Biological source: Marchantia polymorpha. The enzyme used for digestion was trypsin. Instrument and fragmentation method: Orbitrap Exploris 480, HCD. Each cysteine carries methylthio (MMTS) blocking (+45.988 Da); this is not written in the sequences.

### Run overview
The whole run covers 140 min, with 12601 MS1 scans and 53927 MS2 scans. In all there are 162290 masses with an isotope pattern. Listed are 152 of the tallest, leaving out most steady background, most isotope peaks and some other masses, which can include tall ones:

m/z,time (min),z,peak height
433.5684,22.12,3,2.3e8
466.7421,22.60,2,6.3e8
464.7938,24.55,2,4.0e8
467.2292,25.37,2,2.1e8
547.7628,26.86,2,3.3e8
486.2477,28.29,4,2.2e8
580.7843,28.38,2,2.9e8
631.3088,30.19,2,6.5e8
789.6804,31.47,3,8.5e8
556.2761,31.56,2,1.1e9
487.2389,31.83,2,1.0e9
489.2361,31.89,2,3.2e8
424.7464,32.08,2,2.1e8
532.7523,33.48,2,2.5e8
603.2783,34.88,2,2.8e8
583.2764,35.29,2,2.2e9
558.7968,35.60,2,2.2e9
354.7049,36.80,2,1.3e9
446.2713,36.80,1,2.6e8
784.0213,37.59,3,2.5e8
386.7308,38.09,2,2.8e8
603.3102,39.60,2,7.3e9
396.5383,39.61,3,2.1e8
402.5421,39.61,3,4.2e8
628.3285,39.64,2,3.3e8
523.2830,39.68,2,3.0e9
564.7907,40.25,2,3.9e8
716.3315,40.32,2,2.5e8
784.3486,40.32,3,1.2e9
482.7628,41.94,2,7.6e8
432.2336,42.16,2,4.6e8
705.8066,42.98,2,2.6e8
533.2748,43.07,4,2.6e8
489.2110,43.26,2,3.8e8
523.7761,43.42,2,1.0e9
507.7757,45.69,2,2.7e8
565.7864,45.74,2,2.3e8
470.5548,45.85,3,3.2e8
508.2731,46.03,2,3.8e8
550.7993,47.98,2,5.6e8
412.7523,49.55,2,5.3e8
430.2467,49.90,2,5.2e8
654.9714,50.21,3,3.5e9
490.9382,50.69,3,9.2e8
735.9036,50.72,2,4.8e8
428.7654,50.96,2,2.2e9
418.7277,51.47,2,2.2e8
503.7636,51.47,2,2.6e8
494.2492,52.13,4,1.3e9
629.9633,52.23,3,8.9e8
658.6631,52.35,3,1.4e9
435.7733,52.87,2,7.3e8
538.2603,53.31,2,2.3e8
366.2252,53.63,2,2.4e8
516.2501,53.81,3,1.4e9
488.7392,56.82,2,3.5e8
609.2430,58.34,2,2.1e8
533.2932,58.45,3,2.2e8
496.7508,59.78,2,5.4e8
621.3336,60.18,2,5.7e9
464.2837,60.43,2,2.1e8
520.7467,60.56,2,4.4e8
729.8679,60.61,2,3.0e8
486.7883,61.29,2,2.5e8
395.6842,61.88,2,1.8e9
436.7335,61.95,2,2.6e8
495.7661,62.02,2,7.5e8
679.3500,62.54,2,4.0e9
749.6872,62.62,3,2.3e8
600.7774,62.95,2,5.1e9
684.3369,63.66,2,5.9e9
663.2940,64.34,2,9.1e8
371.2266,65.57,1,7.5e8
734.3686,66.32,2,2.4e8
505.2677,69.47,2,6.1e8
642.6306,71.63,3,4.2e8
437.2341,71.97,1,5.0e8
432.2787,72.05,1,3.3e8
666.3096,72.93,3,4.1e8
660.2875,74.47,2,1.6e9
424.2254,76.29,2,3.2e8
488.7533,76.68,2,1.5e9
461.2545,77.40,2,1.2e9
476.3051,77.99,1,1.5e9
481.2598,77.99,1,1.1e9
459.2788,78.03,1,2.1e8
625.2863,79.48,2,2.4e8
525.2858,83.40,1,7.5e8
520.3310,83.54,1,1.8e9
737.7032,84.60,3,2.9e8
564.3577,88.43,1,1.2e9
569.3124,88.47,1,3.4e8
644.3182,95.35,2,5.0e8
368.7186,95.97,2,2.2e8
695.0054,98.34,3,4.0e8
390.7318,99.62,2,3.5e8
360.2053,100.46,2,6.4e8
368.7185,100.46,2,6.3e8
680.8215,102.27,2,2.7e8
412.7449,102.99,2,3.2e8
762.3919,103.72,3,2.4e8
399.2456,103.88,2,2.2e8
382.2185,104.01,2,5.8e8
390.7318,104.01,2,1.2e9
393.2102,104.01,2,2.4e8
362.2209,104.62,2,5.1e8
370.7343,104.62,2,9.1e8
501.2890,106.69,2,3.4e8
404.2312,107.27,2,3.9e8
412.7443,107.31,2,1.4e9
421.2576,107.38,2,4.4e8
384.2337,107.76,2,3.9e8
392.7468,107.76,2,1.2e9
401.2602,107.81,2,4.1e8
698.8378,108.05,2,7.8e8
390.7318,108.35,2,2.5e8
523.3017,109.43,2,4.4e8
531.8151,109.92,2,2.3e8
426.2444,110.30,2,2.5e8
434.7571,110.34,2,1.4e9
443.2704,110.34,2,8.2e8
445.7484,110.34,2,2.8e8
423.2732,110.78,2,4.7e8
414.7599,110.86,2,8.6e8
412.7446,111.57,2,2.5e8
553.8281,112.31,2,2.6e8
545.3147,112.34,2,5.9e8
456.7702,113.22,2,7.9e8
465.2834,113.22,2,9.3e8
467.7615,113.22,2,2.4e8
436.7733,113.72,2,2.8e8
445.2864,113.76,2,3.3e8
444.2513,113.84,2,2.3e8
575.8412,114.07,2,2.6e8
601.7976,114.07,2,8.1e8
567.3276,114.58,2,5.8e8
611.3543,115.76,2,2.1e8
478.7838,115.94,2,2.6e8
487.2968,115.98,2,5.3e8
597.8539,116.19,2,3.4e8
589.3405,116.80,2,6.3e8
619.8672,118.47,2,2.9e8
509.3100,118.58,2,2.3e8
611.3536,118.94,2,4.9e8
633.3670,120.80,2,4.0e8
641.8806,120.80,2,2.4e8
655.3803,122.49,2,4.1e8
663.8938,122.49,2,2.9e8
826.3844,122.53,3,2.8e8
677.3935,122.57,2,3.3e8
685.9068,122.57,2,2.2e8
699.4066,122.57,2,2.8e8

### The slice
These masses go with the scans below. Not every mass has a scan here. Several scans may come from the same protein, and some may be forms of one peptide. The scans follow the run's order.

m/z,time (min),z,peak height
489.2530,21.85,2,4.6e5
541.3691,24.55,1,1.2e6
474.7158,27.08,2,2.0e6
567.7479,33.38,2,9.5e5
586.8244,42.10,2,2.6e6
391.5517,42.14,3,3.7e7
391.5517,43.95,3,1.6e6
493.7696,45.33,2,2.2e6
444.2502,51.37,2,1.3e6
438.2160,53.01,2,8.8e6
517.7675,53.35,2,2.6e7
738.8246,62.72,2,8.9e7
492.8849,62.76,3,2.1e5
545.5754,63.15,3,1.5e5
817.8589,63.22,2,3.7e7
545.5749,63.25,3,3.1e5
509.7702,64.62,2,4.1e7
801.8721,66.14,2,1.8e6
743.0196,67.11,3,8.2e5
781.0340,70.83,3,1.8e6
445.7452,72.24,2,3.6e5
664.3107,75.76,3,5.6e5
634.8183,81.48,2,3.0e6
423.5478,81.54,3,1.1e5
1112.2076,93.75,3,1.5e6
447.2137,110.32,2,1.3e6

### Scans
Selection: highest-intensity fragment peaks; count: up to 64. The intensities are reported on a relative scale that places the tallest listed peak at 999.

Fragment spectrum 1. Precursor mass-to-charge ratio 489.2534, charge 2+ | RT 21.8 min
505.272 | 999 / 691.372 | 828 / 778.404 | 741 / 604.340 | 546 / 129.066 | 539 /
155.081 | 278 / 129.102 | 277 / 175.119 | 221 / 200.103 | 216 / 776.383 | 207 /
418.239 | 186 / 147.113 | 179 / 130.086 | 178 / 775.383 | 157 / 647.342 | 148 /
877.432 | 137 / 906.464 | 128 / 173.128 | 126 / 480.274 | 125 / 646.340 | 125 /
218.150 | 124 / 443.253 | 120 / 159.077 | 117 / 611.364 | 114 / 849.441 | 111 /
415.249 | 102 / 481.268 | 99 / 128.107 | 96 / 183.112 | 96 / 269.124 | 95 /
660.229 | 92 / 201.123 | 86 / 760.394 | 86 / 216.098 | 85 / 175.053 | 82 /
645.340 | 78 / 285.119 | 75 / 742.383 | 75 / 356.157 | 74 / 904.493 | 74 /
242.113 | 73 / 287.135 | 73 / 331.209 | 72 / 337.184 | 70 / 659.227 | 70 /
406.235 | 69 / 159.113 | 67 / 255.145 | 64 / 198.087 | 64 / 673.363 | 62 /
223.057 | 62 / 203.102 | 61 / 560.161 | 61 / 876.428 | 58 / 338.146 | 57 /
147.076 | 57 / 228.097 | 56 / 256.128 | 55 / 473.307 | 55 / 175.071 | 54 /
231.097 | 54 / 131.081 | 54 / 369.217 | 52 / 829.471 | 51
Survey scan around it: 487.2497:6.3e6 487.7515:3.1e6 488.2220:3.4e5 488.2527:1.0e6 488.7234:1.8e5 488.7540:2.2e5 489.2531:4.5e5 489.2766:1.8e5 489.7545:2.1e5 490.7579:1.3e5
Interpretation: AGASSVSSGVR
Assignment confidence: 99%
Source protein: ABC transporter domain-containing protein (AXG93_531s1050, A0A176VQF0)
Fragment annotation: 129.066 is b2+; 131.081 is internal AS-CO; 147.076 is internal SS-CO; 159.077 is internal AS; 175.071 is internal SS; 175.119 is y1+; 198.087 is internal GAS-H2O; 200.103 is b3+; 216.098 is internal GAS; 269.124 is b4-H2O+; 287.135 is b4+; 331.209 is y3+; 337.184 is y7-H2O++; 356.157 is b5-H2O+; 418.239 is y4+; 505.272 is y5+; 604.340 is y6+; 673.363 is y7-H2O+; 691.372 is y7+; 760.394 is y8-H2O+; 778.404 is y8+; 849.441 is y9+; 906.464 is y10+

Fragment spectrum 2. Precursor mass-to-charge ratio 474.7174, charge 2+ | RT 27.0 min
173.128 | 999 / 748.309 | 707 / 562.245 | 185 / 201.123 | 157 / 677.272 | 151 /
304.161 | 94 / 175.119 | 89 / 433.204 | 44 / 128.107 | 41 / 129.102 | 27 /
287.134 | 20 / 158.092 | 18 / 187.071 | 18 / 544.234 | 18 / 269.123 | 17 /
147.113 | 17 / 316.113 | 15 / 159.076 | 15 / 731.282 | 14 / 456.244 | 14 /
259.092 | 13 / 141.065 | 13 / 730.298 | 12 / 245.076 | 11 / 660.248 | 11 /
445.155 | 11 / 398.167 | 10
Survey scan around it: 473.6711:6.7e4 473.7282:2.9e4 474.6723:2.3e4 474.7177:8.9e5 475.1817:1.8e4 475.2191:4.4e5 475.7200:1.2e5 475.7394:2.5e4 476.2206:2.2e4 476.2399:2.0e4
Interpretation: SIADEEER
Assignment confidence: 99%
Source protein: Biotin carboxyl carrier protein of acetyl-CoA carboxylase (AXG93_369s1080, A0A176VSK0)
Fragment annotation: 158.092 is y1-NH3+; 159.076 is internal AD-CO; 173.128 is a2+; 175.119 is y1+; 187.071 is internal AD; 201.123 is b2+; 245.076 is internal DE; 259.092 is internal EE; 287.134 is y2-NH3+; 304.161 is y2+; 316.113 is internal ADE; 433.204 is y3+; 445.155 is internal ADEE; 544.234 is y4-H2O+; 562.245 is y4+; 660.248 is y5-NH3+; 677.272 is y5+; 730.298 is y6-H2O+; 731.282 is y6-NH3+; 748.309 is y6+

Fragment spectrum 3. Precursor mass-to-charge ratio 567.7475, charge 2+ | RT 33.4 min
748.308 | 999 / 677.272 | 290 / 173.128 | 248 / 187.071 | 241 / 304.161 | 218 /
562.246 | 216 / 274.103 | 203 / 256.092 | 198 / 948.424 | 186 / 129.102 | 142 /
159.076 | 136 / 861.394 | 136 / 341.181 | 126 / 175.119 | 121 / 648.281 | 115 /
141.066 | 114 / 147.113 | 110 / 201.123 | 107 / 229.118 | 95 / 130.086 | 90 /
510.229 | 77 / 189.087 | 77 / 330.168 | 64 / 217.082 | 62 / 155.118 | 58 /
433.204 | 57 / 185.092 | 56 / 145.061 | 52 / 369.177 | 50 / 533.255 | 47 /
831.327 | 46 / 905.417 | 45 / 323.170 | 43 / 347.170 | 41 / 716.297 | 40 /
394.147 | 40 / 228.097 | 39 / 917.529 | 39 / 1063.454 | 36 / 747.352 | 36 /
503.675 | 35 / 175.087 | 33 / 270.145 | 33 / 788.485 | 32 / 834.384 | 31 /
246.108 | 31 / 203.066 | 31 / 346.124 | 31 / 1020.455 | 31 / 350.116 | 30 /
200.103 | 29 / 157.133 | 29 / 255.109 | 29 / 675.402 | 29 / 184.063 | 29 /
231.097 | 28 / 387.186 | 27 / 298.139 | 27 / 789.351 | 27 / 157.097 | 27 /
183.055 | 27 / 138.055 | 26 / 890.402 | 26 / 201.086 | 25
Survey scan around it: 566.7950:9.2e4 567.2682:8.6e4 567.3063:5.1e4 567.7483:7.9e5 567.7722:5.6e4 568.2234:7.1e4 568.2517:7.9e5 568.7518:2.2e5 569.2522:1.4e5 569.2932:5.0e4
Against scan 2, the neutral mass is about 186.06 Da heavier. The peaks in common include scan 2's y1+, y2+, y3+, y4+, y5+ and y6+. Moved by the same mass: scan 2's b2+ to 387.186 (b4+ here).
Interpretation: ADSIADEEER
Assignment confidence: 99%
Source protein: Biotin carboxyl carrier protein of acetyl-CoA carboxylase (AXG93_369s1080, A0A176VSK0)
Fragment annotation: 159.076 is a2+; 173.128 is internal SI-CO; 175.119 is y1+; 187.071 is b2+; 201.123 is internal SI; 203.066 is internal DS; 246.108 is a3+; 256.092 is b3-H2O+; 274.103 is b3+; 304.161 is y2+; 369.177 is b4-H2O+; 387.186 is b4+; 433.204 is y3+; 562.246 is y4+; 677.272 is y5+; 748.308 is y6+; 861.394 is y7+; 948.424 is y8+; 1063.454 is y9+

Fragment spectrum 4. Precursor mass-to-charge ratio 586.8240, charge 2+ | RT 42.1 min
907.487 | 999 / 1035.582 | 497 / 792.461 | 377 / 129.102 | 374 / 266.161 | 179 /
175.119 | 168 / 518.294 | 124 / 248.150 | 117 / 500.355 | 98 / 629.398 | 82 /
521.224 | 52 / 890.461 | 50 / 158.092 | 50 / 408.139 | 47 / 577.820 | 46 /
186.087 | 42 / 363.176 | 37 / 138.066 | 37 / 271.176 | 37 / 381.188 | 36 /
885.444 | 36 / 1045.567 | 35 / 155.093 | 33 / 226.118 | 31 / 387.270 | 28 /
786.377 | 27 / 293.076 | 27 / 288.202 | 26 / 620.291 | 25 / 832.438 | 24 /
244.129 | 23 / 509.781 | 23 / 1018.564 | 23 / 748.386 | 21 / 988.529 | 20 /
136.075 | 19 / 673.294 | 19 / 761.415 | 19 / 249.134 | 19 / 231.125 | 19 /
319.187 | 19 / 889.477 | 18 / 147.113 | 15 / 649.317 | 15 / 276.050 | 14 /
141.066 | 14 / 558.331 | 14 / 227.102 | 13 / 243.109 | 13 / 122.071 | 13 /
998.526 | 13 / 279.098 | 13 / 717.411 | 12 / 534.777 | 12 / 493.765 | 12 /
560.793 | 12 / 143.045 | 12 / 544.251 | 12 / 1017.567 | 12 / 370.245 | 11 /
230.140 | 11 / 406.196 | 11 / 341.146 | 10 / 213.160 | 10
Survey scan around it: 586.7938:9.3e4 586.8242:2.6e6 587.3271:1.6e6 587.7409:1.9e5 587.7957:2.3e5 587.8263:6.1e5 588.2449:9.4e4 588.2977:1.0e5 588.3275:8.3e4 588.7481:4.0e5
Interpretation: HKDYELVIR
Assignment confidence: 99%
Source protein: Biotin carboxyl carrier protein of acetyl-CoA carboxylase (AXG93_369s1080, A0A176VSK0)
Fragment annotation: 136.075 is Y immonium; 158.092 is y1-NH3+; 175.119 is y1+; 213.160 is internal LV; 244.129 is internal KD; 248.150 is b2-H2O+; 249.134 is b2-NH3+; 266.161 is b2+; 271.176 is y2-NH3+; 279.098 is internal DY; 288.202 is y2+; 363.176 is b3-H2O+; 370.245 is y3-NH3+; 381.188 is b3+; 387.270 is y3+; 406.196 is internal YEL; 408.139 is internal DYE; 500.355 is y4+; 509.781 is y8-NH3++; 518.294 is y8++; 521.224 is internal DYEL; 544.251 is b4+; 577.820 is parent-H2O++; 629.398 is y5+; 673.294 is b5+; 786.377 is b6+; 792.461 is y6+; 885.444 is b7+; 889.477 is y7-H2O+; 890.461 is y7-NH3+; 907.487 is y7+; 998.526 is b8+; 1017.567 is y8-H2O+; 1018.564 is y8-NH3+; 1035.582 is y8+

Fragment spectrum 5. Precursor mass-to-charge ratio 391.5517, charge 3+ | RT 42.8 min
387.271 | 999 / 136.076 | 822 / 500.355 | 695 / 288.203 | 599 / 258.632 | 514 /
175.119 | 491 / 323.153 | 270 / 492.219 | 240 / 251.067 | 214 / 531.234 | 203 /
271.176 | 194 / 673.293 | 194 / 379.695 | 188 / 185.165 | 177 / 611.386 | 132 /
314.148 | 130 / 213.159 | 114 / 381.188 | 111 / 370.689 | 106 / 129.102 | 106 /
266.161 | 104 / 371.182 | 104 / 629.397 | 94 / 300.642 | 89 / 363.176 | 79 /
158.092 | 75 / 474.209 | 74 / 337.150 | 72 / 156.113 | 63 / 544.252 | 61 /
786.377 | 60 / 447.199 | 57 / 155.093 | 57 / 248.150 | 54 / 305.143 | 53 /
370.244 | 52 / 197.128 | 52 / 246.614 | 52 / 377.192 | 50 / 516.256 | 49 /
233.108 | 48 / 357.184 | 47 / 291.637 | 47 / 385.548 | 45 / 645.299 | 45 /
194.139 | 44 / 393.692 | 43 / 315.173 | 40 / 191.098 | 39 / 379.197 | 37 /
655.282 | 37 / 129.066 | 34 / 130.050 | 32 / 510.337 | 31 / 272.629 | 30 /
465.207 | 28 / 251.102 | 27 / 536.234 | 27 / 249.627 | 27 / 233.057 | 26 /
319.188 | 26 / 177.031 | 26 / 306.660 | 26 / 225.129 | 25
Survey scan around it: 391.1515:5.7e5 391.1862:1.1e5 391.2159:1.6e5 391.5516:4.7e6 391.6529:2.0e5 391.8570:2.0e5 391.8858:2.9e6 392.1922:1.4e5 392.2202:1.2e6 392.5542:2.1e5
The same neutral mass as scan 4, in a different charge state. Shared peaks include that scan's b4+, b5+, b6+, y1+, y2+, y3+, y4+ and y5+.
Interpretation: HKDYELVIR
Assignment confidence: 99%
Source protein: Biotin carboxyl carrier protein of acetyl-CoA carboxylase (AXG93_369s1080, A0A176VSK0)
Fragment annotation: 136.076 is Y immonium; 158.092 is y1-NH3+; 175.119 is y1+; 185.165 is internal LV-CO; 191.098 is b3++; 194.139 is y3++; 213.159 is internal LV; 248.150 is b2-H2O+; 266.161 is b2+; 271.176 is y2-NH3+; 272.629 is b4++; 288.203 is y2+; 337.150 is b5++; 363.176 is b3-H2O+; 370.244 is y3-NH3+; 381.188 is b3+; 385.548 is parent-H2O+++; 387.271 is y3+; 393.692 is b6++; 500.355 is y4+; 516.256 is a4+; 536.234 is internal KDYE; 544.252 is b4+; 611.386 is y5-H2O+; 629.397 is y5+; 645.299 is a5+; 655.282 is b5-H2O+; 673.293 is b5+; 786.377 is b6+

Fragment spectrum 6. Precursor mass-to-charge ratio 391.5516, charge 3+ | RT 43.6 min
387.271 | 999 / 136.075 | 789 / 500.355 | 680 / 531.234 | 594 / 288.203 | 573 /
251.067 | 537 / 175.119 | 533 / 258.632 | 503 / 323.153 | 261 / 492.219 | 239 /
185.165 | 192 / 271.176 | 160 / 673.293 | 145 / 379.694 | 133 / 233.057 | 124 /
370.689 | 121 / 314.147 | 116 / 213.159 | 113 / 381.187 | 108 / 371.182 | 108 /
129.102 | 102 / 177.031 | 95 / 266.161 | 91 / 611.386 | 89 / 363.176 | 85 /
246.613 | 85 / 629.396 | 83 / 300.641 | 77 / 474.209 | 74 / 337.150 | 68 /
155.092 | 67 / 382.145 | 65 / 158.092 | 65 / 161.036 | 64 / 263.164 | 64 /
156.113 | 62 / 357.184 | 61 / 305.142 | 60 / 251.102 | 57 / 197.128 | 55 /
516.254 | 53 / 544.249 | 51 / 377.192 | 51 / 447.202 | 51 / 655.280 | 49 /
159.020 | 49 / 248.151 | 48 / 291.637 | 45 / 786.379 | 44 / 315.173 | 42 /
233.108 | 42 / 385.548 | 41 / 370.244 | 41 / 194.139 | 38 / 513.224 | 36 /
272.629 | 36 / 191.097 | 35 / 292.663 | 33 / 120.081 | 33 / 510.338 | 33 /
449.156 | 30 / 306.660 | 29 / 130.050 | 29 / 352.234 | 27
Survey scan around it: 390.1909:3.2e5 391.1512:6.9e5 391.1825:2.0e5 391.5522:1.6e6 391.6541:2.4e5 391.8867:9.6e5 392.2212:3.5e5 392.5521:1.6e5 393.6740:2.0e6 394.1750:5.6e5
The same precursor as scan 5. Recurring here: that scan's b5++, b6+, y1+, y2+, y3+, y3++, y4+ and y5+.
Interpretation: HKDYELVIR
Assignment confidence: 99%
Source protein: Biotin carboxyl carrier protein of acetyl-CoA carboxylase (AXG93_369s1080, A0A176VSK0)
Fragment annotation: 136.075 is Y immonium; 158.092 is y1-NH3+; 175.119 is y1+; 185.165 is internal LV-CO; 191.097 is b3++; 194.139 is y3++; 213.159 is internal LV; 248.151 is b2-H2O+; 266.161 is b2+; 271.176 is y2-NH3+; 272.629 is b4++; 288.203 is y2+; 337.150 is b5++; 363.176 is b3-H2O+; 370.244 is y3-NH3+; 381.187 is b3+; 385.548 is parent-H2O+++; 387.271 is y3+; 500.355 is y4+; 516.254 is a4+; 544.249 is b4+; 611.386 is y5-H2O+; 629.396 is y5+; 655.280 is b5-H2O+; 673.293 is b5+; 786.379 is b6+

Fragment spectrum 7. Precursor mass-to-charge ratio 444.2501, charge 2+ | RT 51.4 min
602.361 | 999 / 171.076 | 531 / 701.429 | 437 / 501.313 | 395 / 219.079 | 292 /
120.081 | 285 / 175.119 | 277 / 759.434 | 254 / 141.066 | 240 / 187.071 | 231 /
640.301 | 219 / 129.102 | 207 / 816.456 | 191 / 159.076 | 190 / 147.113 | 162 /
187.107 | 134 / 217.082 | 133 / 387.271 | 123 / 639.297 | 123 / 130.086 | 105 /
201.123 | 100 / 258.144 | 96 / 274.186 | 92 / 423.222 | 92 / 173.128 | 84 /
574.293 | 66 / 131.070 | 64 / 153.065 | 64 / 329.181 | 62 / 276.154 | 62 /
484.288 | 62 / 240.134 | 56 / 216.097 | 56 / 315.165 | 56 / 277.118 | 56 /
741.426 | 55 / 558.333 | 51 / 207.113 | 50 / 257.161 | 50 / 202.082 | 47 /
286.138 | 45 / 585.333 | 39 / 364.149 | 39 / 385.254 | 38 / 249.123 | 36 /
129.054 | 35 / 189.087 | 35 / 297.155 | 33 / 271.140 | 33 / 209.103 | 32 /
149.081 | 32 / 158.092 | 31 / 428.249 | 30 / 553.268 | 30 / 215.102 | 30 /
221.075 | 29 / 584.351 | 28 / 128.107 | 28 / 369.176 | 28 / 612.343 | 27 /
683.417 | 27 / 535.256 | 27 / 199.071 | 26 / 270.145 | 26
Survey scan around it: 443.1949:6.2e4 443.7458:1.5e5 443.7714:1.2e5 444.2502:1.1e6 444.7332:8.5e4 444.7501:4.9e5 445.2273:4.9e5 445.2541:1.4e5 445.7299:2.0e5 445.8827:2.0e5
Interpretation: ADVTNLVR
Assignment confidence: 99%
Source protein: Biotin carboxyl carrier protein of acetyl-CoA carboxylase (AXG93_369s1080, A0A176VSK0)
Fragment annotation: 158.092 is y1-NH3+; 159.076 is a2+; 173.128 is internal VT-CO; 175.119 is y1+; 187.071 is b2+; 187.107 is internal DV-CO; 201.123 is internal VT; 215.102 is internal DV; 216.097 is internal TN; 257.161 is y2-NH3+; 258.144 is a3+; 274.186 is y2+; 286.138 is b3+; 297.155 is internal VTN-H2O; 315.165 is internal VTN; 329.181 is internal TNL; 369.176 is b4-H2O+; 387.271 is y3+; 428.249 is internal VTNL; 484.288 is y4-NH3+; 501.313 is y4+; 584.351 is y5-H2O+; 585.333 is y5-NH3+; 602.361 is y5+; 683.417 is y6-H2O+; 701.429 is y6+; 816.456 is y7+

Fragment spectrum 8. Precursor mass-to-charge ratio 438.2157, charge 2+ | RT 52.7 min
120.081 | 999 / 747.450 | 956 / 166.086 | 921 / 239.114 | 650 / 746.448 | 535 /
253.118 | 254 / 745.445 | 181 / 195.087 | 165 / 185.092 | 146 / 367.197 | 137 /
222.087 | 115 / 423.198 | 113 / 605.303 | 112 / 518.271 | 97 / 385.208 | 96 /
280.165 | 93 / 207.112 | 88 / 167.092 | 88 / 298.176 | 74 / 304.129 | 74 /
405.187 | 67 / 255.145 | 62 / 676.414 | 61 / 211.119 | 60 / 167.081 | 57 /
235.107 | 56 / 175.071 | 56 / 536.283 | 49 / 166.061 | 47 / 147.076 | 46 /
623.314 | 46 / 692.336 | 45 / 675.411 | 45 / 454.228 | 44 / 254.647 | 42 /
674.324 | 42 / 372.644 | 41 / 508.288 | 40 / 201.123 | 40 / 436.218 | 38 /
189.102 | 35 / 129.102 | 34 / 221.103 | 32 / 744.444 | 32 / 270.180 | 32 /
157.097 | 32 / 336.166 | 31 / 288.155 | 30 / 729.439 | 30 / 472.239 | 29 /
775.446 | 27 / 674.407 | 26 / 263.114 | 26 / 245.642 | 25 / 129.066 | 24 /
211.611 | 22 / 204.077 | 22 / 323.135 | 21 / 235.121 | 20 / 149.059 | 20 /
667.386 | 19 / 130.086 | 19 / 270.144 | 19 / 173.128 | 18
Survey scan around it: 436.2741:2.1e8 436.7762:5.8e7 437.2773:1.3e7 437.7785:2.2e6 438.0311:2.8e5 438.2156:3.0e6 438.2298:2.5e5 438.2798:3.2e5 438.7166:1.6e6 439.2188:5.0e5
Interpretation: THPSISSF
Assignment confidence: 99%
Source protein: Biotin carboxyl carrier protein of acetyl-CoA carboxylase (AXG93_369s1080, A0A176VSK0)
Fragment annotation: 120.081 is F immonium; 147.076 is internal SS-CO; 157.097 is internal PS-CO; 166.086 is y1+; 167.081 is internal PS-H2O; 167.092 is y1+ M+1; 173.128 is internal SI-CO; 175.071 is internal SS; 185.092 is internal PS; 201.123 is internal SI; 211.119 is a2+; 221.103 is b2-H2O+; 235.107 is y2-H2O+; 235.121 is internal HP; 239.114 is b2+; 253.118 is y2+; 270.144 is internal SIS-H2O; 280.165 is internal PSI-H2O; 288.155 is internal SIS; 298.176 is internal PSI; 336.166 is b3+; 385.208 is internal PSIS; 405.187 is b4-H2O+; 423.198 is b4+; 472.239 is internal PSISS; 508.288 is a5+; 518.271 is b5-H2O+; 536.283 is b5+; 605.303 is b6-H2O+; 623.314 is b6+; 692.336 is b7-H2O+

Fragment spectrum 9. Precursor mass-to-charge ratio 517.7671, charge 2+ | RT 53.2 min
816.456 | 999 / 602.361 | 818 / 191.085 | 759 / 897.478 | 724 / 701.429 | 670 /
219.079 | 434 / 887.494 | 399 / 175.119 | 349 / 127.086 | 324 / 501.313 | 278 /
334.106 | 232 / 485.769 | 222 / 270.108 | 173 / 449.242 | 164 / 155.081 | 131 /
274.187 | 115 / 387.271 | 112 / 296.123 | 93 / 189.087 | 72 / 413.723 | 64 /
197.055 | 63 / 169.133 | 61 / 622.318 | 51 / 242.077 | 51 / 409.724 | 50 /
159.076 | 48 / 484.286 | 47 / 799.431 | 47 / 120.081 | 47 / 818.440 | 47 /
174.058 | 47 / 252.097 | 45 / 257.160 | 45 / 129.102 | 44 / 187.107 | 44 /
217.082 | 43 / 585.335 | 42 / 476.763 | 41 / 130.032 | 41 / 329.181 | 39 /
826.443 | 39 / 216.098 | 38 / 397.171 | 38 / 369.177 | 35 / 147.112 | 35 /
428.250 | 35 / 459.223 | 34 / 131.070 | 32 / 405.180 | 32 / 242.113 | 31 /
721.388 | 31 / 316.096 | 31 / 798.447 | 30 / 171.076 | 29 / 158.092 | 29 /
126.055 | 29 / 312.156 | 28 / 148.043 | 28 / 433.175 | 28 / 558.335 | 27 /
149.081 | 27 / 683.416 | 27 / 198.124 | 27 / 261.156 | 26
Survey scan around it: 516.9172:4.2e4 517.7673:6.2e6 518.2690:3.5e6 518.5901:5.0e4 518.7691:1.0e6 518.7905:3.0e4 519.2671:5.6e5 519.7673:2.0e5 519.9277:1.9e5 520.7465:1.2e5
Compared with scan 7, the neutral mass is about 147.03 Da heavier. Shared peaks include scan 7's y1+, y2+, y3+, y4+, y5+, y6+ and y7+. Shifted by that mass: scan 7's b2+ to 334.106 (b3+ here), b3+ to 433.175 (b4+ here).
Interpretation: M(+15.99)ADVTNLVR
Assignment confidence: 99%
Source protein: Biotin carboxyl carrier protein of acetyl-CoA carboxylase (AXG93_369s1080, A0A176VSK0)
Fragment annotation: 155.081 is b2-CH4SO+; 158.092 is y1-NH3+; 175.119 is y1+; 191.085 is a2+; 216.098 is internal TN; 219.079 is b2+; 257.160 is y2-NH3+; 270.108 is b3-CH4SO+; 274.187 is y2+; 316.096 is b3-H2O+; 329.181 is internal TNL; 334.106 is b3+; 369.177 is b4-CH4SO+; 387.271 is y3+; 405.180 is a4+; 428.250 is internal VTNL; 433.175 is b4+; 484.286 is y4-NH3+; 485.769 is parent-CH4SO++; 501.313 is y4+; 585.335 is y5-NH3+; 602.361 is y5+; 683.416 is y6-H2O+; 701.429 is y6+; 798.447 is y7-H2O+; 799.431 is y7-NH3+; 816.456 is y7+; 887.494 is y8+

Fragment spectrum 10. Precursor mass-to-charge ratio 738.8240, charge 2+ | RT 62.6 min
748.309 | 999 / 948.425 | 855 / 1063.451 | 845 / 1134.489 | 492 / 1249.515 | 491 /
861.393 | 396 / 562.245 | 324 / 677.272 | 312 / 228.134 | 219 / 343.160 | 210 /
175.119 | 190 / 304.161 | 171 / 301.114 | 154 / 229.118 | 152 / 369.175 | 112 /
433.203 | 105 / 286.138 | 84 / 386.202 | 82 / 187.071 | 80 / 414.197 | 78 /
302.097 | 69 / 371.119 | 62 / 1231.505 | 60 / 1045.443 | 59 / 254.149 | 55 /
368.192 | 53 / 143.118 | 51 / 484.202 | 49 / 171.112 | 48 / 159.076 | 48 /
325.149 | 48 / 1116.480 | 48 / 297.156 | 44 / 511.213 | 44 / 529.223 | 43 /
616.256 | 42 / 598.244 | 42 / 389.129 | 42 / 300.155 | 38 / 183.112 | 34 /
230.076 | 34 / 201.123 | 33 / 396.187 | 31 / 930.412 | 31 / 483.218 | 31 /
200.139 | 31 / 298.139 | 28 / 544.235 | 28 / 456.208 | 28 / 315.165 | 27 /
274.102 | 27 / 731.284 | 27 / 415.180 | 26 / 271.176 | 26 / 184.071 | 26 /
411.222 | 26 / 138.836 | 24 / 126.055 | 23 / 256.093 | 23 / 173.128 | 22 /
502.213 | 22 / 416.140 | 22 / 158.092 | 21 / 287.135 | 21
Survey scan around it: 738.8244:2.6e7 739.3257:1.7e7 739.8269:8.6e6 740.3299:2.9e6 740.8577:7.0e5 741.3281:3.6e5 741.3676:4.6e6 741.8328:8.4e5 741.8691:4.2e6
Compared with scan 3, this peptide measures about 342.15 Da heavier. Shared peaks include scan 3's y2+, y3+, y4+, y5+, y6+, y7+, y8+ and y9+. Shifted by that mass: scan 3's b2+ to 529.223 (b6+ here), b3+ to 616.256 (b7+ here).
Interpretation: GGLDADSIADEEER
Assignment confidence: 99%
Source protein: Biotin carboxyl carrier protein of acetyl-CoA carboxylase (AXG93_369s1080, A0A176VSK0)
Fragment annotation: 143.118 is internal GL-CO; 158.092 is y1-NH3+; 159.076 is internal DA-CO; 171.112 is internal GL; 173.128 is internal SI-CO; 175.119 is y1+; 183.112 is internal SI-H2O; 187.071 is internal DA; 200.139 is a3+; 201.123 is internal SI; 228.134 is b3+; 229.118 is internal LD; 256.093 is internal ADS-H2O; 274.102 is internal ADS; 286.138 is internal GLD; 287.135 is y2-NH3+; 300.155 is internal LDA; 302.097 is internal DAD; 304.161 is y2+; 315.165 is a4+; 325.149 is b4-H2O+; 343.160 is b4+; 386.202 is a5+; 389.129 is internal DADS; 396.187 is b5-H2O+; 414.197 is b5+; 415.180 is internal LDAD; 433.203 is y3+; 511.213 is b6-H2O+; 529.223 is b6+; 544.235 is y4-H2O+; 562.245 is y4+; 598.244 is b7-H2O+; 616.256 is b7+; 677.272 is y5+; 731.284 is y6-NH3+; 748.309 is y6+; 861.393 is y7+; 930.412 is y8-H2O+; 948.425 is y8+; 1045.443 is y9-H2O+; 1063.451 is y9+; 1116.480 is y10-H2O+; 1134.489 is y10+; 1231.505 is y11-H2O+; 1249.515 is y11+

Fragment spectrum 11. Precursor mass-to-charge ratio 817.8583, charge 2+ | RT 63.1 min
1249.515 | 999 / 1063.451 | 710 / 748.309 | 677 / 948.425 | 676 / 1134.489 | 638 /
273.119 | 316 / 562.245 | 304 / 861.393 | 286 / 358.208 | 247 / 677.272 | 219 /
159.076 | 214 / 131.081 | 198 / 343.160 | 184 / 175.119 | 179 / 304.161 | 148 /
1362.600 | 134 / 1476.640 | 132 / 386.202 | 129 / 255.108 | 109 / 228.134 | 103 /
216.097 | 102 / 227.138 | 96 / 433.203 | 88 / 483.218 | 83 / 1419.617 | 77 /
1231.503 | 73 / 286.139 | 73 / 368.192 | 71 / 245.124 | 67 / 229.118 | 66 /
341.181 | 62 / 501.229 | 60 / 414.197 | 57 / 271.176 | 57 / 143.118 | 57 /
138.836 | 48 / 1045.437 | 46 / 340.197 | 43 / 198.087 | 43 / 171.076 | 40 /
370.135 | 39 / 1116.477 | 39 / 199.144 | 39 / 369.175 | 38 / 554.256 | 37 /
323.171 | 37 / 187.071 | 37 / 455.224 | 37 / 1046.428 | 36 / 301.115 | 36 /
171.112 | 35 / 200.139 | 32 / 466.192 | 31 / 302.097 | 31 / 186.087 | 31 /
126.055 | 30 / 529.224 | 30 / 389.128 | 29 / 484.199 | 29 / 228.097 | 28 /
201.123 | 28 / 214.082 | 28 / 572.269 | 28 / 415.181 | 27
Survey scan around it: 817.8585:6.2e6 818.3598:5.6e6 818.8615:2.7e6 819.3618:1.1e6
Compared with scan 10, the neutral mass is about 158.07 Da heavier. Shared peaks include scan 10's y4+, y5+, y6+, y7+, y8+, y9+, y10+ and y11+. Moved by the same mass: scan 10's b3+ to 386.202 (b5+ here), b4+ to 501.229 (b6+ here), b5+ to 572.269 (b7+ here).
Interpretation: SAGGLDADSIADEEER
Assignment confidence: 99%
Source protein: Biotin carboxyl carrier protein of acetyl-CoA carboxylase (AXG93_369s1080, A0A176VSK0)
Fragment annotation: 131.081 is a2+; 143.118 is internal GL-CO; 159.076 is b2+; 171.112 is internal GL; 175.119 is y1+; 186.087 is internal AGG; 187.071 is internal DA; 198.087 is b3-H2O+; 201.123 is internal SI; 216.097 is b3+; 228.134 is internal GGL; 229.118 is internal LD; 245.124 is a4+; 255.108 is b4-H2O+; 273.119 is b4+; 286.139 is internal GLD; 302.097 is internal DAD; 304.161 is y2+; 343.160 is internal GGLD; 358.208 is a5+; 368.192 is b5-H2O+; 386.202 is b5+; 389.128 is internal DADS; 415.181 is internal LDAD; 433.203 is y3+; 483.218 is b6-H2O+; 501.229 is b6+; 554.256 is b7-H2O+; 562.245 is y4+; 572.269 is b7+; 677.272 is y5+; 748.309 is y6+; 861.393 is y7+; 948.425 is y8+; 1045.437 is y9-H2O+; 1046.428 is y9-NH3+; 1063.451 is y9+; 1116.477 is y10-H2O+; 1134.489 is y10+; 1231.503 is y11-H2O+; 1249.515 is y11+; 1362.600 is y12+; 1419.617 is y13+; 1476.640 is y14+

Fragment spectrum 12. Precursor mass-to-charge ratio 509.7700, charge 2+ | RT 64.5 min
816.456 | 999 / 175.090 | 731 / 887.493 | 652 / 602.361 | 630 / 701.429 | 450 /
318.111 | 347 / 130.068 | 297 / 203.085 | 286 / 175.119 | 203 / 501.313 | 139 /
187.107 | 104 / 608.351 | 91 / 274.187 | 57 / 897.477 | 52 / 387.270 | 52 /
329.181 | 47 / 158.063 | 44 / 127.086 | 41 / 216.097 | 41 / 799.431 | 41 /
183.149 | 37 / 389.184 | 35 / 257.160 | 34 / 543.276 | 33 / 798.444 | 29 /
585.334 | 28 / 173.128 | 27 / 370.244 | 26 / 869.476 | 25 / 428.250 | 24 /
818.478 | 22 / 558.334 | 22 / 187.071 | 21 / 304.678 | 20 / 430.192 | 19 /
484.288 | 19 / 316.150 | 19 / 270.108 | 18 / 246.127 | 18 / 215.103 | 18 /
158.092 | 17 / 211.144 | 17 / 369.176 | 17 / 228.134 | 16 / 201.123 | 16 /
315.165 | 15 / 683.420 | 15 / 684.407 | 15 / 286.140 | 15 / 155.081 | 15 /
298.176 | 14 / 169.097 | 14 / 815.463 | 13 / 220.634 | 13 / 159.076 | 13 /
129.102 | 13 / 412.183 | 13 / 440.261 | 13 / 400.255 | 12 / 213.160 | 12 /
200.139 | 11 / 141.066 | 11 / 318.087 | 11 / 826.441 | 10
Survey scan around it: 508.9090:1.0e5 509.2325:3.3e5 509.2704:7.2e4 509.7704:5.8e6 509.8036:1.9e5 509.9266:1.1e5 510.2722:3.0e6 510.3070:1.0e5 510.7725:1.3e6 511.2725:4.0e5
Relative to scan 9, the neutral mass is about 15.99 Da lighter. The peaks in common include that scan's y1+, y2+, y3+, y4+, y5+, y6+, y7+ and y8+. Moved by the same mass: scan 9's b2+ to 203.085, b3+ to 318.111.
Interpretation: MADVTNLVR
Assignment confidence: 99%
Source protein: Biotin carboxyl carrier protein of acetyl-CoA carboxylase (AXG93_369s1080, A0A176VSK0)
Fragment annotation: 158.092 is y1-NH3+; 159.076 is internal AD-CO; 173.128 is internal VT-CO; 175.090 is a2+; 175.119 is y1+; 187.071 is internal AD; 187.107 is internal DV-CO; 200.139 is internal NL-CO; 201.123 is internal VT; 203.085 is b2+; 213.160 is internal LV; 215.103 is internal DV; 216.097 is internal TN; 228.134 is internal NL; 257.160 is y2-NH3+; 274.187 is y2+; 286.140 is internal ADV; 315.165 is internal VTN; 316.150 is internal DVT; 318.111 is b3+; 329.181 is internal TNL; 370.244 is y3-NH3+; 387.270 is y3+; 428.250 is internal VTNL; 430.192 is internal DVTN; 484.288 is y4-NH3+; 501.313 is y4+; 585.334 is y5-NH3+; 602.361 is y5+; 683.420 is y6-H2O+; 684.407 is y6-NH3+; 701.429 is y6+; 798.444 is y7-H2O+; 799.431 is y7-NH3+; 816.456 is y7+; 869.476 is y8-H2O+; 887.493 is y8+

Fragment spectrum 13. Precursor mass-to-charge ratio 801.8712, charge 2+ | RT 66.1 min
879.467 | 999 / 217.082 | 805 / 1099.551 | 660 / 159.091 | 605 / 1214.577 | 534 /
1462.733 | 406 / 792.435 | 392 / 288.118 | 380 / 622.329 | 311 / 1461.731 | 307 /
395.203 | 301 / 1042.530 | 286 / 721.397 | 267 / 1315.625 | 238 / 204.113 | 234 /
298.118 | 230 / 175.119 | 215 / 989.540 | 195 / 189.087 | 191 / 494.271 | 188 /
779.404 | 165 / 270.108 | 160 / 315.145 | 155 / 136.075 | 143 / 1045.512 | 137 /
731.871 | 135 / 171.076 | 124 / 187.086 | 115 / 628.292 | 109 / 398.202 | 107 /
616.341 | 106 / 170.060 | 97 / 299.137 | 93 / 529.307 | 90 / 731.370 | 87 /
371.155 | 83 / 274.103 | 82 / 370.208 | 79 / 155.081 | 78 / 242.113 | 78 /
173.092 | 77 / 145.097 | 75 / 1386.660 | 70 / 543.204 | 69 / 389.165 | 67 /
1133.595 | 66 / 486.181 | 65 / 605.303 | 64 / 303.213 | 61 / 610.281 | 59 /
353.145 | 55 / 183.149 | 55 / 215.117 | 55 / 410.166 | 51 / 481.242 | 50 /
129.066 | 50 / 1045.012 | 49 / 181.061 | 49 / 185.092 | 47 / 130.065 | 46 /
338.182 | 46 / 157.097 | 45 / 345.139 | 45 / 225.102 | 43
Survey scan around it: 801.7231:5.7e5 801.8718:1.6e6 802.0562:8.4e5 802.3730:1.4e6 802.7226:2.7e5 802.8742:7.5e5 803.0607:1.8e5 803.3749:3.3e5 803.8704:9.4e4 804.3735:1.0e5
Interpretation: TDATDGYSAVQVGYR
Assignment confidence: 99%
Source protein: Large ribosomal subunit protein uL3c (AXG93_4491s1200, A0A176WQE3)
Fragment annotation: 136.075 is Y immonium; 145.097 is internal AT-CO; 155.081 is internal AT-H2O; 157.097 is internal VG; 173.092 is internal AT; 175.119 is y1+; 189.087 is a2+; 217.082 is b2+; 270.108 is b3-H2O+; 274.103 is internal TDG; 288.118 is b3+; 338.182 is y2+; 345.139 is internal ATDG; 371.155 is b4-H2O+; 389.165 is b4+; 395.203 is y3+; 486.181 is b5-H2O+; 494.271 is y4+; 543.204 is b6-H2O+; 605.303 is y5-NH3+; 622.329 is y5+; 721.397 is y6+; 792.435 is y7+; 879.467 is y8+; 1042.530 is y9+; 1099.551 is y10+; 1214.577 is y11+; 1315.625 is y12+; 1386.660 is y13+

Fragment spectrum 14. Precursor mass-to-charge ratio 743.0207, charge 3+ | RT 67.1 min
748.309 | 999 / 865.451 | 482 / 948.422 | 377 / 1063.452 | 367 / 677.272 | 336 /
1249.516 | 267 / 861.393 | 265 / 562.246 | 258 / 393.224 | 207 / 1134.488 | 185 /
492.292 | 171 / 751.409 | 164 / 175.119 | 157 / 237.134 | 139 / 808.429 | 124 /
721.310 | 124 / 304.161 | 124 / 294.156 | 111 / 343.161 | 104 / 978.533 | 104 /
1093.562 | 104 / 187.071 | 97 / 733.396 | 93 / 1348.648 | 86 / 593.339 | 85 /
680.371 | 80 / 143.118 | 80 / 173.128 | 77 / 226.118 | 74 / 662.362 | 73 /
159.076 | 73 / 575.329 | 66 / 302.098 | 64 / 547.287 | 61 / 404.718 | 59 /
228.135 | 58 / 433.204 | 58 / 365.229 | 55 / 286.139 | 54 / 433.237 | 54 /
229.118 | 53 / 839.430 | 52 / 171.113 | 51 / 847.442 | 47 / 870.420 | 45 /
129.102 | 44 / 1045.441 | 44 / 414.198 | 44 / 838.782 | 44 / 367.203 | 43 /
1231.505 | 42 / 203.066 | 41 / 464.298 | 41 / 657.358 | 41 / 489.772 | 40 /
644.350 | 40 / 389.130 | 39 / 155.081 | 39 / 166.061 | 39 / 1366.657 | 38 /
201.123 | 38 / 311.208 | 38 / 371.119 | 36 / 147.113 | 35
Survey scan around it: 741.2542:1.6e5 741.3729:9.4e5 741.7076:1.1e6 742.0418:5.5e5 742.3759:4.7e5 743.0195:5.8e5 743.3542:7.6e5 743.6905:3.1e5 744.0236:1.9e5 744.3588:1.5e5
Against scan 11, the neutral mass is about 592.34 Da heavier. The peaks in common include that scan's y4+, y5+, y6+, y7+, y8+, y9+, y10+ and y11+. Moved by the same mass: that scan's b2+ to 751.409 (b8+ here), b3+ to 808.429 (b9+ here), b4+ to 865.451 (b10+ here), b5+ to 978.533 (b11+ here), b6+ to 1093.562 (b12+ here).
Interpretation: VHGVVTSAGGLDADSIADEEER
Assignment confidence: 98%
Source protein: Biotin carboxyl carrier protein of acetyl-CoA carboxylase (AXG93_369s1080, A0A176VSK0)
Fragment annotation: 143.118 is internal GL-CO; 159.076 is internal SA; 171.113 is internal GL; 173.128 is internal VT-CO; 175.119 is y1+; 187.071 is internal DA; 201.123 is internal VT; 203.066 is internal DS; 228.135 is internal GGL; 229.118 is internal LD; 237.134 is b2+; 286.139 is internal GLD; 294.156 is b3+; 302.098 is internal DAD; 304.161 is y2+; 343.161 is internal GGLD; 365.229 is a4+; 367.203 is b8-H2O++; 389.130 is internal DADS; 393.224 is b4+; 404.718 is b9++; 433.204 is y3+; 464.298 is a5+; 489.772 is b11++; 492.292 is b5+; 547.287 is b12++; 562.246 is y4+; 575.329 is b6-H2O+; 593.339 is b6+; 662.362 is b7-H2O+; 677.272 is y5+; 680.371 is b7+; 733.396 is b8-H2O+; 748.309 is y6+; 751.409 is b8+; 808.429 is b9+; 847.442 is b10-H2O+; 861.393 is y7+; 865.451 is b10+; 948.422 is y8+; 978.533 is b11+; 1045.441 is y9-H2O+; 1063.452 is y9+; 1093.562 is b12+; 1134.488 is y10+; 1231.505 is y11-H2O+; 1249.516 is y11+; 1348.648 is b15-H2O+; 1366.657 is b15+

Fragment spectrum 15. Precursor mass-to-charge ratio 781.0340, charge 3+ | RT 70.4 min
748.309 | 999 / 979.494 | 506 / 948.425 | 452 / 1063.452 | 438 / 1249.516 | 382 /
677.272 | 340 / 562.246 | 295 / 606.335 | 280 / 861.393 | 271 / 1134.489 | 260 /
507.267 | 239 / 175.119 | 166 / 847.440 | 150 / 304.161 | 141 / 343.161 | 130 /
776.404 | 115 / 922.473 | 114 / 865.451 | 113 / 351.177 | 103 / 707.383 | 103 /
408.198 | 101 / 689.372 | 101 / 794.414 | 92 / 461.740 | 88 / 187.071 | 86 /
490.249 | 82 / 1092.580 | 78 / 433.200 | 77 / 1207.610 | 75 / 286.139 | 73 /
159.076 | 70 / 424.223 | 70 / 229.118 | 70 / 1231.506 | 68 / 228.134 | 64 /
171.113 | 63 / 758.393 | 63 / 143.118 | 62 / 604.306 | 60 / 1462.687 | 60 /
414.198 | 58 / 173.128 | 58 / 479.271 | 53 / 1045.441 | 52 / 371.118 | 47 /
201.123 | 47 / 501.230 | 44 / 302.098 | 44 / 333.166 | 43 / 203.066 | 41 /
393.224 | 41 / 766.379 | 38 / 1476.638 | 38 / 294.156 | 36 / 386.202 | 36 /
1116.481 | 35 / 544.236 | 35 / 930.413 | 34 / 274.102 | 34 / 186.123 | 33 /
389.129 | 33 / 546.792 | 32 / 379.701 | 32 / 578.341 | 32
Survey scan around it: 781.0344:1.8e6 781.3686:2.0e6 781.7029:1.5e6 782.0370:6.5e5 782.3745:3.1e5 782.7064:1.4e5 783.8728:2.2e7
Relative to scan 14, this peptide measures about 114.04 Da heavier. Recurring here: scan 14's y4+, y5+, y6+, y7+, y8+, y9+, y10+ and y11+. Moved by the same mass: scan 14's b2+ to 351.177 (b3+ here), b3+ to 408.198 (b4+ here), b4+ to 507.267 (b5+ here), b5+ to 606.335 (b6+ here), b6+ to 707.383 (b7+ here).
Interpretation: NVHGVVTSAGGLDADSIADEEER
Assignment confidence: 99%
Source protein: Biotin carboxyl carrier protein of acetyl-CoA carboxylase (AXG93_369s1080, A0A176VSK0)
Fragment annotation: 143.118 is internal GL-CO; 159.076 is internal SA; 171.113 is internal GL; 173.128 is internal VT-CO; 175.119 is y1+; 186.123 is a2+; 187.071 is internal DA; 201.123 is internal VT; 203.066 is internal DS; 228.134 is internal GGL; 229.118 is internal LD; 274.102 is internal ADS; 286.139 is internal GLD; 294.156 is internal VHG; 302.098 is internal DAD; 304.161 is y2+; 333.166 is b3-H2O+; 343.161 is internal GGLD; 351.177 is b3+; 389.129 is internal DADS; 393.224 is internal VHGV; 408.198 is b4+; 424.223 is b9-H2O++; 433.200 is y3+; 461.740 is b10++; 479.271 is a5+; 490.249 is b11++; 507.267 is b5+; 544.236 is y4-H2O+; 546.792 is b12++; 562.246 is y4+; 578.341 is a6+; 604.306 is b13++; 606.335 is b6+; 677.272 is y5+; 689.372 is b7-H2O+; 707.383 is b7+; 748.309 is y6+; 776.404 is b8-H2O+; 794.414 is b8+; 847.440 is b9-H2O+; 861.393 is y7+; 865.451 is b9+; 922.473 is b10+; 930.413 is y8-H2O+; 948.425 is y8+; 979.494 is b11+; 1045.441 is y9-H2O+; 1063.452 is y9+; 1092.580 is b12+; 1116.481 is y10-H2O+; 1134.489 is y10+; 1207.610 is b13+; 1231.506 is y11-H2O+; 1249.516 is y11+; 1462.687 is b16-H2O+; 1476.638 is y14+

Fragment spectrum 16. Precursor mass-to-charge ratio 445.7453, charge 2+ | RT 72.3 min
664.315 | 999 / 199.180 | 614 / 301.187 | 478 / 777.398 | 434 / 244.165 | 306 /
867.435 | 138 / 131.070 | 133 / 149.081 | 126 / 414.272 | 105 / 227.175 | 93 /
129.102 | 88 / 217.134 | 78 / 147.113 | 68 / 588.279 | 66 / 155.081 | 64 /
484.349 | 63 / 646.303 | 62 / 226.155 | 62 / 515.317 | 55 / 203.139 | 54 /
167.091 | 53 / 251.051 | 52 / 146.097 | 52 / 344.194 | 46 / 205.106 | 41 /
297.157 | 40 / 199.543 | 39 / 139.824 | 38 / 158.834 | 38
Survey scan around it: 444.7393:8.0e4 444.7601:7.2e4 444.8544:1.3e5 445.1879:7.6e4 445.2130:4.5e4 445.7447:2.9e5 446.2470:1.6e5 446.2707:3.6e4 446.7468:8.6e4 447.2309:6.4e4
Interpretation: IICTLGPK
Assignment confidence: 99%
Source protein: Pyruvate kinase (AXG93_4080s1050, A0A176VWU9)
Fragment annotation: 129.102 is y1-H2O+; 147.113 is y1+; 155.081 is internal GP; 199.180 is a2+; 226.155 is y2-H2O+; 227.175 is b2+; 244.165 is y2+; 251.051 is internal CT; 301.187 is y3+; 414.272 is y4+; 515.317 is y5+; 646.303 is y6-H2O+; 664.315 is y6+; 777.398 is y7+

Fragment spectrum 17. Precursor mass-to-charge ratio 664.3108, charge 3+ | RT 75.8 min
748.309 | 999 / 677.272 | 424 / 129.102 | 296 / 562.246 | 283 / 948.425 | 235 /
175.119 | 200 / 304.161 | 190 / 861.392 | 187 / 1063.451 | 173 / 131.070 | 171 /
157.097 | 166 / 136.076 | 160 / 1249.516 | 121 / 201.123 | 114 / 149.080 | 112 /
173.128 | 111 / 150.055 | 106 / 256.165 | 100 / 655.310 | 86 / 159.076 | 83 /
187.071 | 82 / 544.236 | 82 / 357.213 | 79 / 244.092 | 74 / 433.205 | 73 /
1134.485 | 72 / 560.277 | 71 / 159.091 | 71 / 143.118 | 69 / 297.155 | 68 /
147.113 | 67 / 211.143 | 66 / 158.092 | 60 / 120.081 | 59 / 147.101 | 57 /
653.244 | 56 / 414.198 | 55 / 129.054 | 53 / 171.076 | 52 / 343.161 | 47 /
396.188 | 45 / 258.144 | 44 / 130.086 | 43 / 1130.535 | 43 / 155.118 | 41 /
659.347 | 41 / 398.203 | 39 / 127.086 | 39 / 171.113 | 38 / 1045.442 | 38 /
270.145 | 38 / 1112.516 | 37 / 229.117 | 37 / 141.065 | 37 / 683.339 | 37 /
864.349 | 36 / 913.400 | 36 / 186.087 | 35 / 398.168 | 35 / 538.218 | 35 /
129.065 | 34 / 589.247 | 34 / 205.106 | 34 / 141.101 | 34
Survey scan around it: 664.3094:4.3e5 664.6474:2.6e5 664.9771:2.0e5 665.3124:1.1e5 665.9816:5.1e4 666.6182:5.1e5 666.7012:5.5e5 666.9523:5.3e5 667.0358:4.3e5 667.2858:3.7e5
Compared with scan 14, this peptide measures about 236.13 Da lighter. Recurring here: scan 14's y4+, y5+, y6+, y7+, y8+, y9+, y10+ and y11+. Moved by the same mass: scan 14's b4+ to 157.097 (b2+ here), b5+ to 256.165 (b3+ here), b6+ to 357.213 (b4+ here), b15+ to 1130.535 (b13+ here).
Interpretation: GVVTSAGGLDADSIADEEER
Assignment confidence: 99%
Source protein: Biotin carboxyl carrier protein of acetyl-CoA carboxylase (AXG93_369s1080, A0A176VSK0)
Fragment annotation: 129.065 is internal AG; 129.102 is a2+; 141.065 is internal SA-H2O; 143.118 is internal GL-CO; 157.097 is b2+; 158.092 is y1-NH3+; 159.076 is internal SA; 171.113 is internal GL; 173.128 is internal VT-CO; 175.119 is y1+; 186.087 is internal AGG; 187.071 is internal DA; 201.123 is internal VT; 229.117 is internal LD; 256.165 is b3+; 304.161 is y2+; 343.161 is internal GGLD; 357.213 is b4+; 433.205 is y3+; 544.236 is y4-H2O+; 562.246 is y4+; 677.272 is y5+; 748.309 is y6+; 861.392 is y7+; 948.425 is y8+; 1045.442 is y9-H2O+; 1063.451 is y9+; 1112.516 is b13-H2O+; 1130.535 is b13+; 1134.485 is y10+; 1249.516 is y11+

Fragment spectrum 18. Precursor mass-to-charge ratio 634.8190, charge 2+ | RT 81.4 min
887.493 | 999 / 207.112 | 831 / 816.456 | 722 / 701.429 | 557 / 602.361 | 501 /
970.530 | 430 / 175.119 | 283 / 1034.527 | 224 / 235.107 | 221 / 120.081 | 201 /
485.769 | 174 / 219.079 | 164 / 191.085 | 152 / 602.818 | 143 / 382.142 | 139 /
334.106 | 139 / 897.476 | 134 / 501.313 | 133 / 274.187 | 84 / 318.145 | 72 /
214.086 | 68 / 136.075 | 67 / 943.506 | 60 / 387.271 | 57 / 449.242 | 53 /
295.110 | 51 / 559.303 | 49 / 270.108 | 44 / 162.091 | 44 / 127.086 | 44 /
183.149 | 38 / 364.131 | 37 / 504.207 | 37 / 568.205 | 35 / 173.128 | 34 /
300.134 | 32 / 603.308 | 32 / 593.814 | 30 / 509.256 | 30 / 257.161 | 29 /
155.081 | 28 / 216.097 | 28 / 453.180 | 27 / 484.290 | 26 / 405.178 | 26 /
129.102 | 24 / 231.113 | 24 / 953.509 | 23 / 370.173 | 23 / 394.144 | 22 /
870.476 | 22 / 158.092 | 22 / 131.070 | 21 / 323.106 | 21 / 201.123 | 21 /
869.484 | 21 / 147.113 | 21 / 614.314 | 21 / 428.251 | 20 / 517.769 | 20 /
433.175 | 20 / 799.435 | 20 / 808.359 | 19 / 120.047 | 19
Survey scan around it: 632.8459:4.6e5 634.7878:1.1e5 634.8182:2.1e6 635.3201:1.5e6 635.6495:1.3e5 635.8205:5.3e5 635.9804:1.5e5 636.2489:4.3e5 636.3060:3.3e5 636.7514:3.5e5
Against scan 9, the neutral mass is about 234.10 Da heavier. Shared peaks include scan 9's y1+, y2+, y3+, y4+, y5+, y6+, y7+ and y8+. Moved by the same mass: scan 9's b2+ to 453.180 (b4+ here), b3+ to 568.205 (b5+ here).
Interpretation: SFM(+15.99)ADVTNLVR
Assignment confidence: 99%
Source protein: Biotin carboxyl carrier protein of acetyl-CoA carboxylase (AXG93_369s1080, A0A176VSK0)
Fragment annotation: 120.081 is F immonium; 158.092 is y1-NH3+; 173.128 is internal VT-CO; 175.119 is y1+; 191.085 is internal M(+15.99)A-CO; 201.123 is internal VT; 207.112 is a2+; 216.097 is internal TN; 219.079 is internal M(+15.99)A; 235.107 is b2+; 257.161 is y2-NH3+; 274.187 is y2+; 295.110 is internal FM(+15.99); 318.145 is b3-CH4SO+; 334.106 is internal M(+15.99)AD; 364.131 is b3-H2O+; 382.142 is b3+; 387.271 is y3+; 428.251 is internal VTNL; 433.175 is internal M(+15.99)ADV; 453.180 is b4+; 484.290 is y4-NH3+; 485.769 is y9-CH4SO++; 501.313 is y4+; 504.207 is b5-CH4SO+; 509.256 is y9-NH3++; 517.769 is y9++; 568.205 is b5+; 602.361 is y5+; 602.818 is parent-CH4SO++; 701.429 is y6+; 799.435 is y7-NH3+; 816.456 is y7+; 869.484 is y8-H2O+; 887.493 is y8+; 970.530 is y9-CH4SO+; 1034.527 is y9+

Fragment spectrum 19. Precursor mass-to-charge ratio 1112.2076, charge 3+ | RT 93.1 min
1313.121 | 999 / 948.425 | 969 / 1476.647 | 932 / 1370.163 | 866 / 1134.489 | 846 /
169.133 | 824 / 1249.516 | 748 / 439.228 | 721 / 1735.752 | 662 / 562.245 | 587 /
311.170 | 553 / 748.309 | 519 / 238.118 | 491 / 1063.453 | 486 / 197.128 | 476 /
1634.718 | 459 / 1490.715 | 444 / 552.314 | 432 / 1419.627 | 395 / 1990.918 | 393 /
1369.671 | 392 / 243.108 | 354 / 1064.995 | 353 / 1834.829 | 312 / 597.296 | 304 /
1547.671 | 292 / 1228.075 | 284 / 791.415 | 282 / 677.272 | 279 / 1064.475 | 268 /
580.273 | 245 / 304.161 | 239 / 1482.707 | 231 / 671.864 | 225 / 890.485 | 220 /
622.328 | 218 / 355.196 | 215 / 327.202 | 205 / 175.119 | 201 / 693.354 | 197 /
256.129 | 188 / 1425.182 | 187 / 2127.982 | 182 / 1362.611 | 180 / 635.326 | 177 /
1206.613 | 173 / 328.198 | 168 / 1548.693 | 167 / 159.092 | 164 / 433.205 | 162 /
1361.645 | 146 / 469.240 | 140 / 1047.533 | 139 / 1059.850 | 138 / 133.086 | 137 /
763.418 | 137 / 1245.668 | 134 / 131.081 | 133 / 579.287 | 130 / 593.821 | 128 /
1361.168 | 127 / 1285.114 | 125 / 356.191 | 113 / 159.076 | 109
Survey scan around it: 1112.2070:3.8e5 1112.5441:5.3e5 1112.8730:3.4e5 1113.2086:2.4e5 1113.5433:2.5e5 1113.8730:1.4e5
Against scan 15, the neutral mass is about 993.52 Da heavier. Recurring here: that scan's y4+, y5+, y6+, y8+, y9+, y10+, y11+ and y14+.
Interpretation: ASPVNQIGLNNVHGVVTSAGGLDADSIADEEER
Assignment confidence: 99%
Source protein: Biotin carboxyl carrier protein of acetyl-CoA carboxylase (AXG93_369s1080, A0A176VSK0)
Fragment annotation: 131.081 is a2+; 159.076 is b2+; 169.133 is internal PV-CO; 175.119 is y1+; 197.128 is internal PV; 238.118 is b3-H2O+; 243.108 is internal NQ; 256.129 is b3+; 304.161 is y2+; 311.170 is internal PVN; 327.202 is a4+; 355.196 is b4+; 356.191 is internal NQI; 433.205 is y3+; 439.228 is internal PVNQ; 469.240 is b5+; 552.314 is internal PVNQI; 562.245 is y4+; 579.287 is b6-H2O+; 580.273 is b6-NH3+; 597.296 is b6+; 677.272 is y5+; 693.354 is b7-NH3+; 748.309 is y6+; 948.425 is y8+; 1063.453 is y9+; 1134.489 is y10+; 1228.075 is y24++; 1249.516 is y11+; 1313.121 is y26++; 1362.611 is y12+; 1369.671 is y27++; 1370.163 is y27++ M+1; 1419.627 is y13+; 1425.182 is y28-NH3++; 1476.647 is y14+; 1490.715 is y29++; 1547.671 is y15+; 1634.718 is y16+; 1735.752 is y17+; 1834.829 is y18+; 1990.918 is y20+; 2127.982 is y21+

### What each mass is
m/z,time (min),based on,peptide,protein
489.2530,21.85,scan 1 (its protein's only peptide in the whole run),AGASSVSSGVR,ABC transporter domain-containing protein (A0A176VQF0) (rests on one peptide)
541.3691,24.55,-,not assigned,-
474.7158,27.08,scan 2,SIADEEER,Biotin carboxyl carrier protein of acetyl-CoA carboxylase (A0A176VSK0)
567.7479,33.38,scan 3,ADSIADEEER,Biotin carboxyl carrier protein of acetyl-CoA carboxylase (A0A176VSK0)
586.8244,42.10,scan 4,HKDYELVIR,Biotin carboxyl carrier protein of acetyl-CoA carboxylase (A0A176VSK0)
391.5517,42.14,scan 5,HKDYELVIR,Biotin carboxyl carrier protein of acetyl-CoA carboxylase (A0A176VSK0)
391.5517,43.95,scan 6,HKDYELVIR,Biotin carboxyl carrier protein of acetyl-CoA carboxylase (A0A176VSK0)
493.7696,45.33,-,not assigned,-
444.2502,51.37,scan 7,ADVTNLVR,Biotin carboxyl carrier protein of acetyl-CoA carboxylase (A0A176VSK0)
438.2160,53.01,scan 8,THPSISSF,Biotin carboxyl carrier protein of acetyl-CoA carboxylase (A0A176VSK0)
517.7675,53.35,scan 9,M(+15.99)ADVTNLVR,Biotin carboxyl carrier protein of acetyl-CoA carboxylase (A0A176VSK0)
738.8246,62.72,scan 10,GGLDADSIADEEER,Biotin carboxyl carrier protein of acetyl-CoA carboxylase (A0A176VSK0)
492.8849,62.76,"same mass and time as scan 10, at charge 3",GGLDADSIADEEER,Biotin carboxyl carrier protein of acetyl-CoA carboxylase (A0A176VSK0)
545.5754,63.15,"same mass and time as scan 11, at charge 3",SAGGLDADSIADEEER,Biotin carboxyl carrier protein of acetyl-CoA carboxylase (A0A176VSK0)
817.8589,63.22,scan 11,SAGGLDADSIADEEER,Biotin carboxyl carrier protein of acetyl-CoA carboxylase (A0A176VSK0)
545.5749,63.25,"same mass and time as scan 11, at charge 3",SAGGLDADSIADEEER,Biotin carboxyl carrier protein of acetyl-CoA carboxylase (A0A176VSK0)
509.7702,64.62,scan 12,MADVTNLVR,Biotin carboxyl carrier protein of acetyl-CoA carboxylase (A0A176VSK0)
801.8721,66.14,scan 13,TDATDGYSAVQVGYR,Large ribosomal subunit protein uL3c (A0A176WQE3)
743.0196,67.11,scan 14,VHGVVTSAGGLDADSIADEEER,Biotin carboxyl carrier protein of acetyl-CoA carboxylase (A0A176VSK0)
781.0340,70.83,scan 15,NVHGVVTSAGGLDADSIADEEER,Biotin carboxyl carrier protein of acetyl-CoA carboxylase (A0A176VSK0)
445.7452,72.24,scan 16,IICTLGPK,Pyruvate kinase (A0A176VWU9)
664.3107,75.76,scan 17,GVVTSAGGLDADSIADEEER,Biotin carboxyl carrier protein of acetyl-CoA carboxylase (A0A176VSK0)
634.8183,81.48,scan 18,SFM(+15.99)ADVTNLVR,Biotin carboxyl carrier protein of acetyl-CoA carboxylase (A0A176VSK0)
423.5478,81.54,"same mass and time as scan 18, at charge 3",SFM(+15.99)ADVTNLVR,Biotin carboxyl carrier protein of acetyl-CoA carboxylase (A0A176VSK0)
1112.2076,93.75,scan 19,ASPVNQIGLNNVHGVVTSAGGLDADSIADEEER,Biotin carboxyl carrier protein of acetyl-CoA carboxylase (A0A176VSK0)
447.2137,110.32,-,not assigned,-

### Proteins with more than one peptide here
- Scans 2, 3, 4, 5, 6, 7, 8, 9, 10, 11, 12, 14, 15, 17, 18 and 19: 13 peptides of Biotin carboxyl carrier protein of acetyl-CoA carboxylase (AXG93_369s1080, A0A176VSK0). These scans cover residues 124-156, 166-182 and 196-204 of its 344 residues.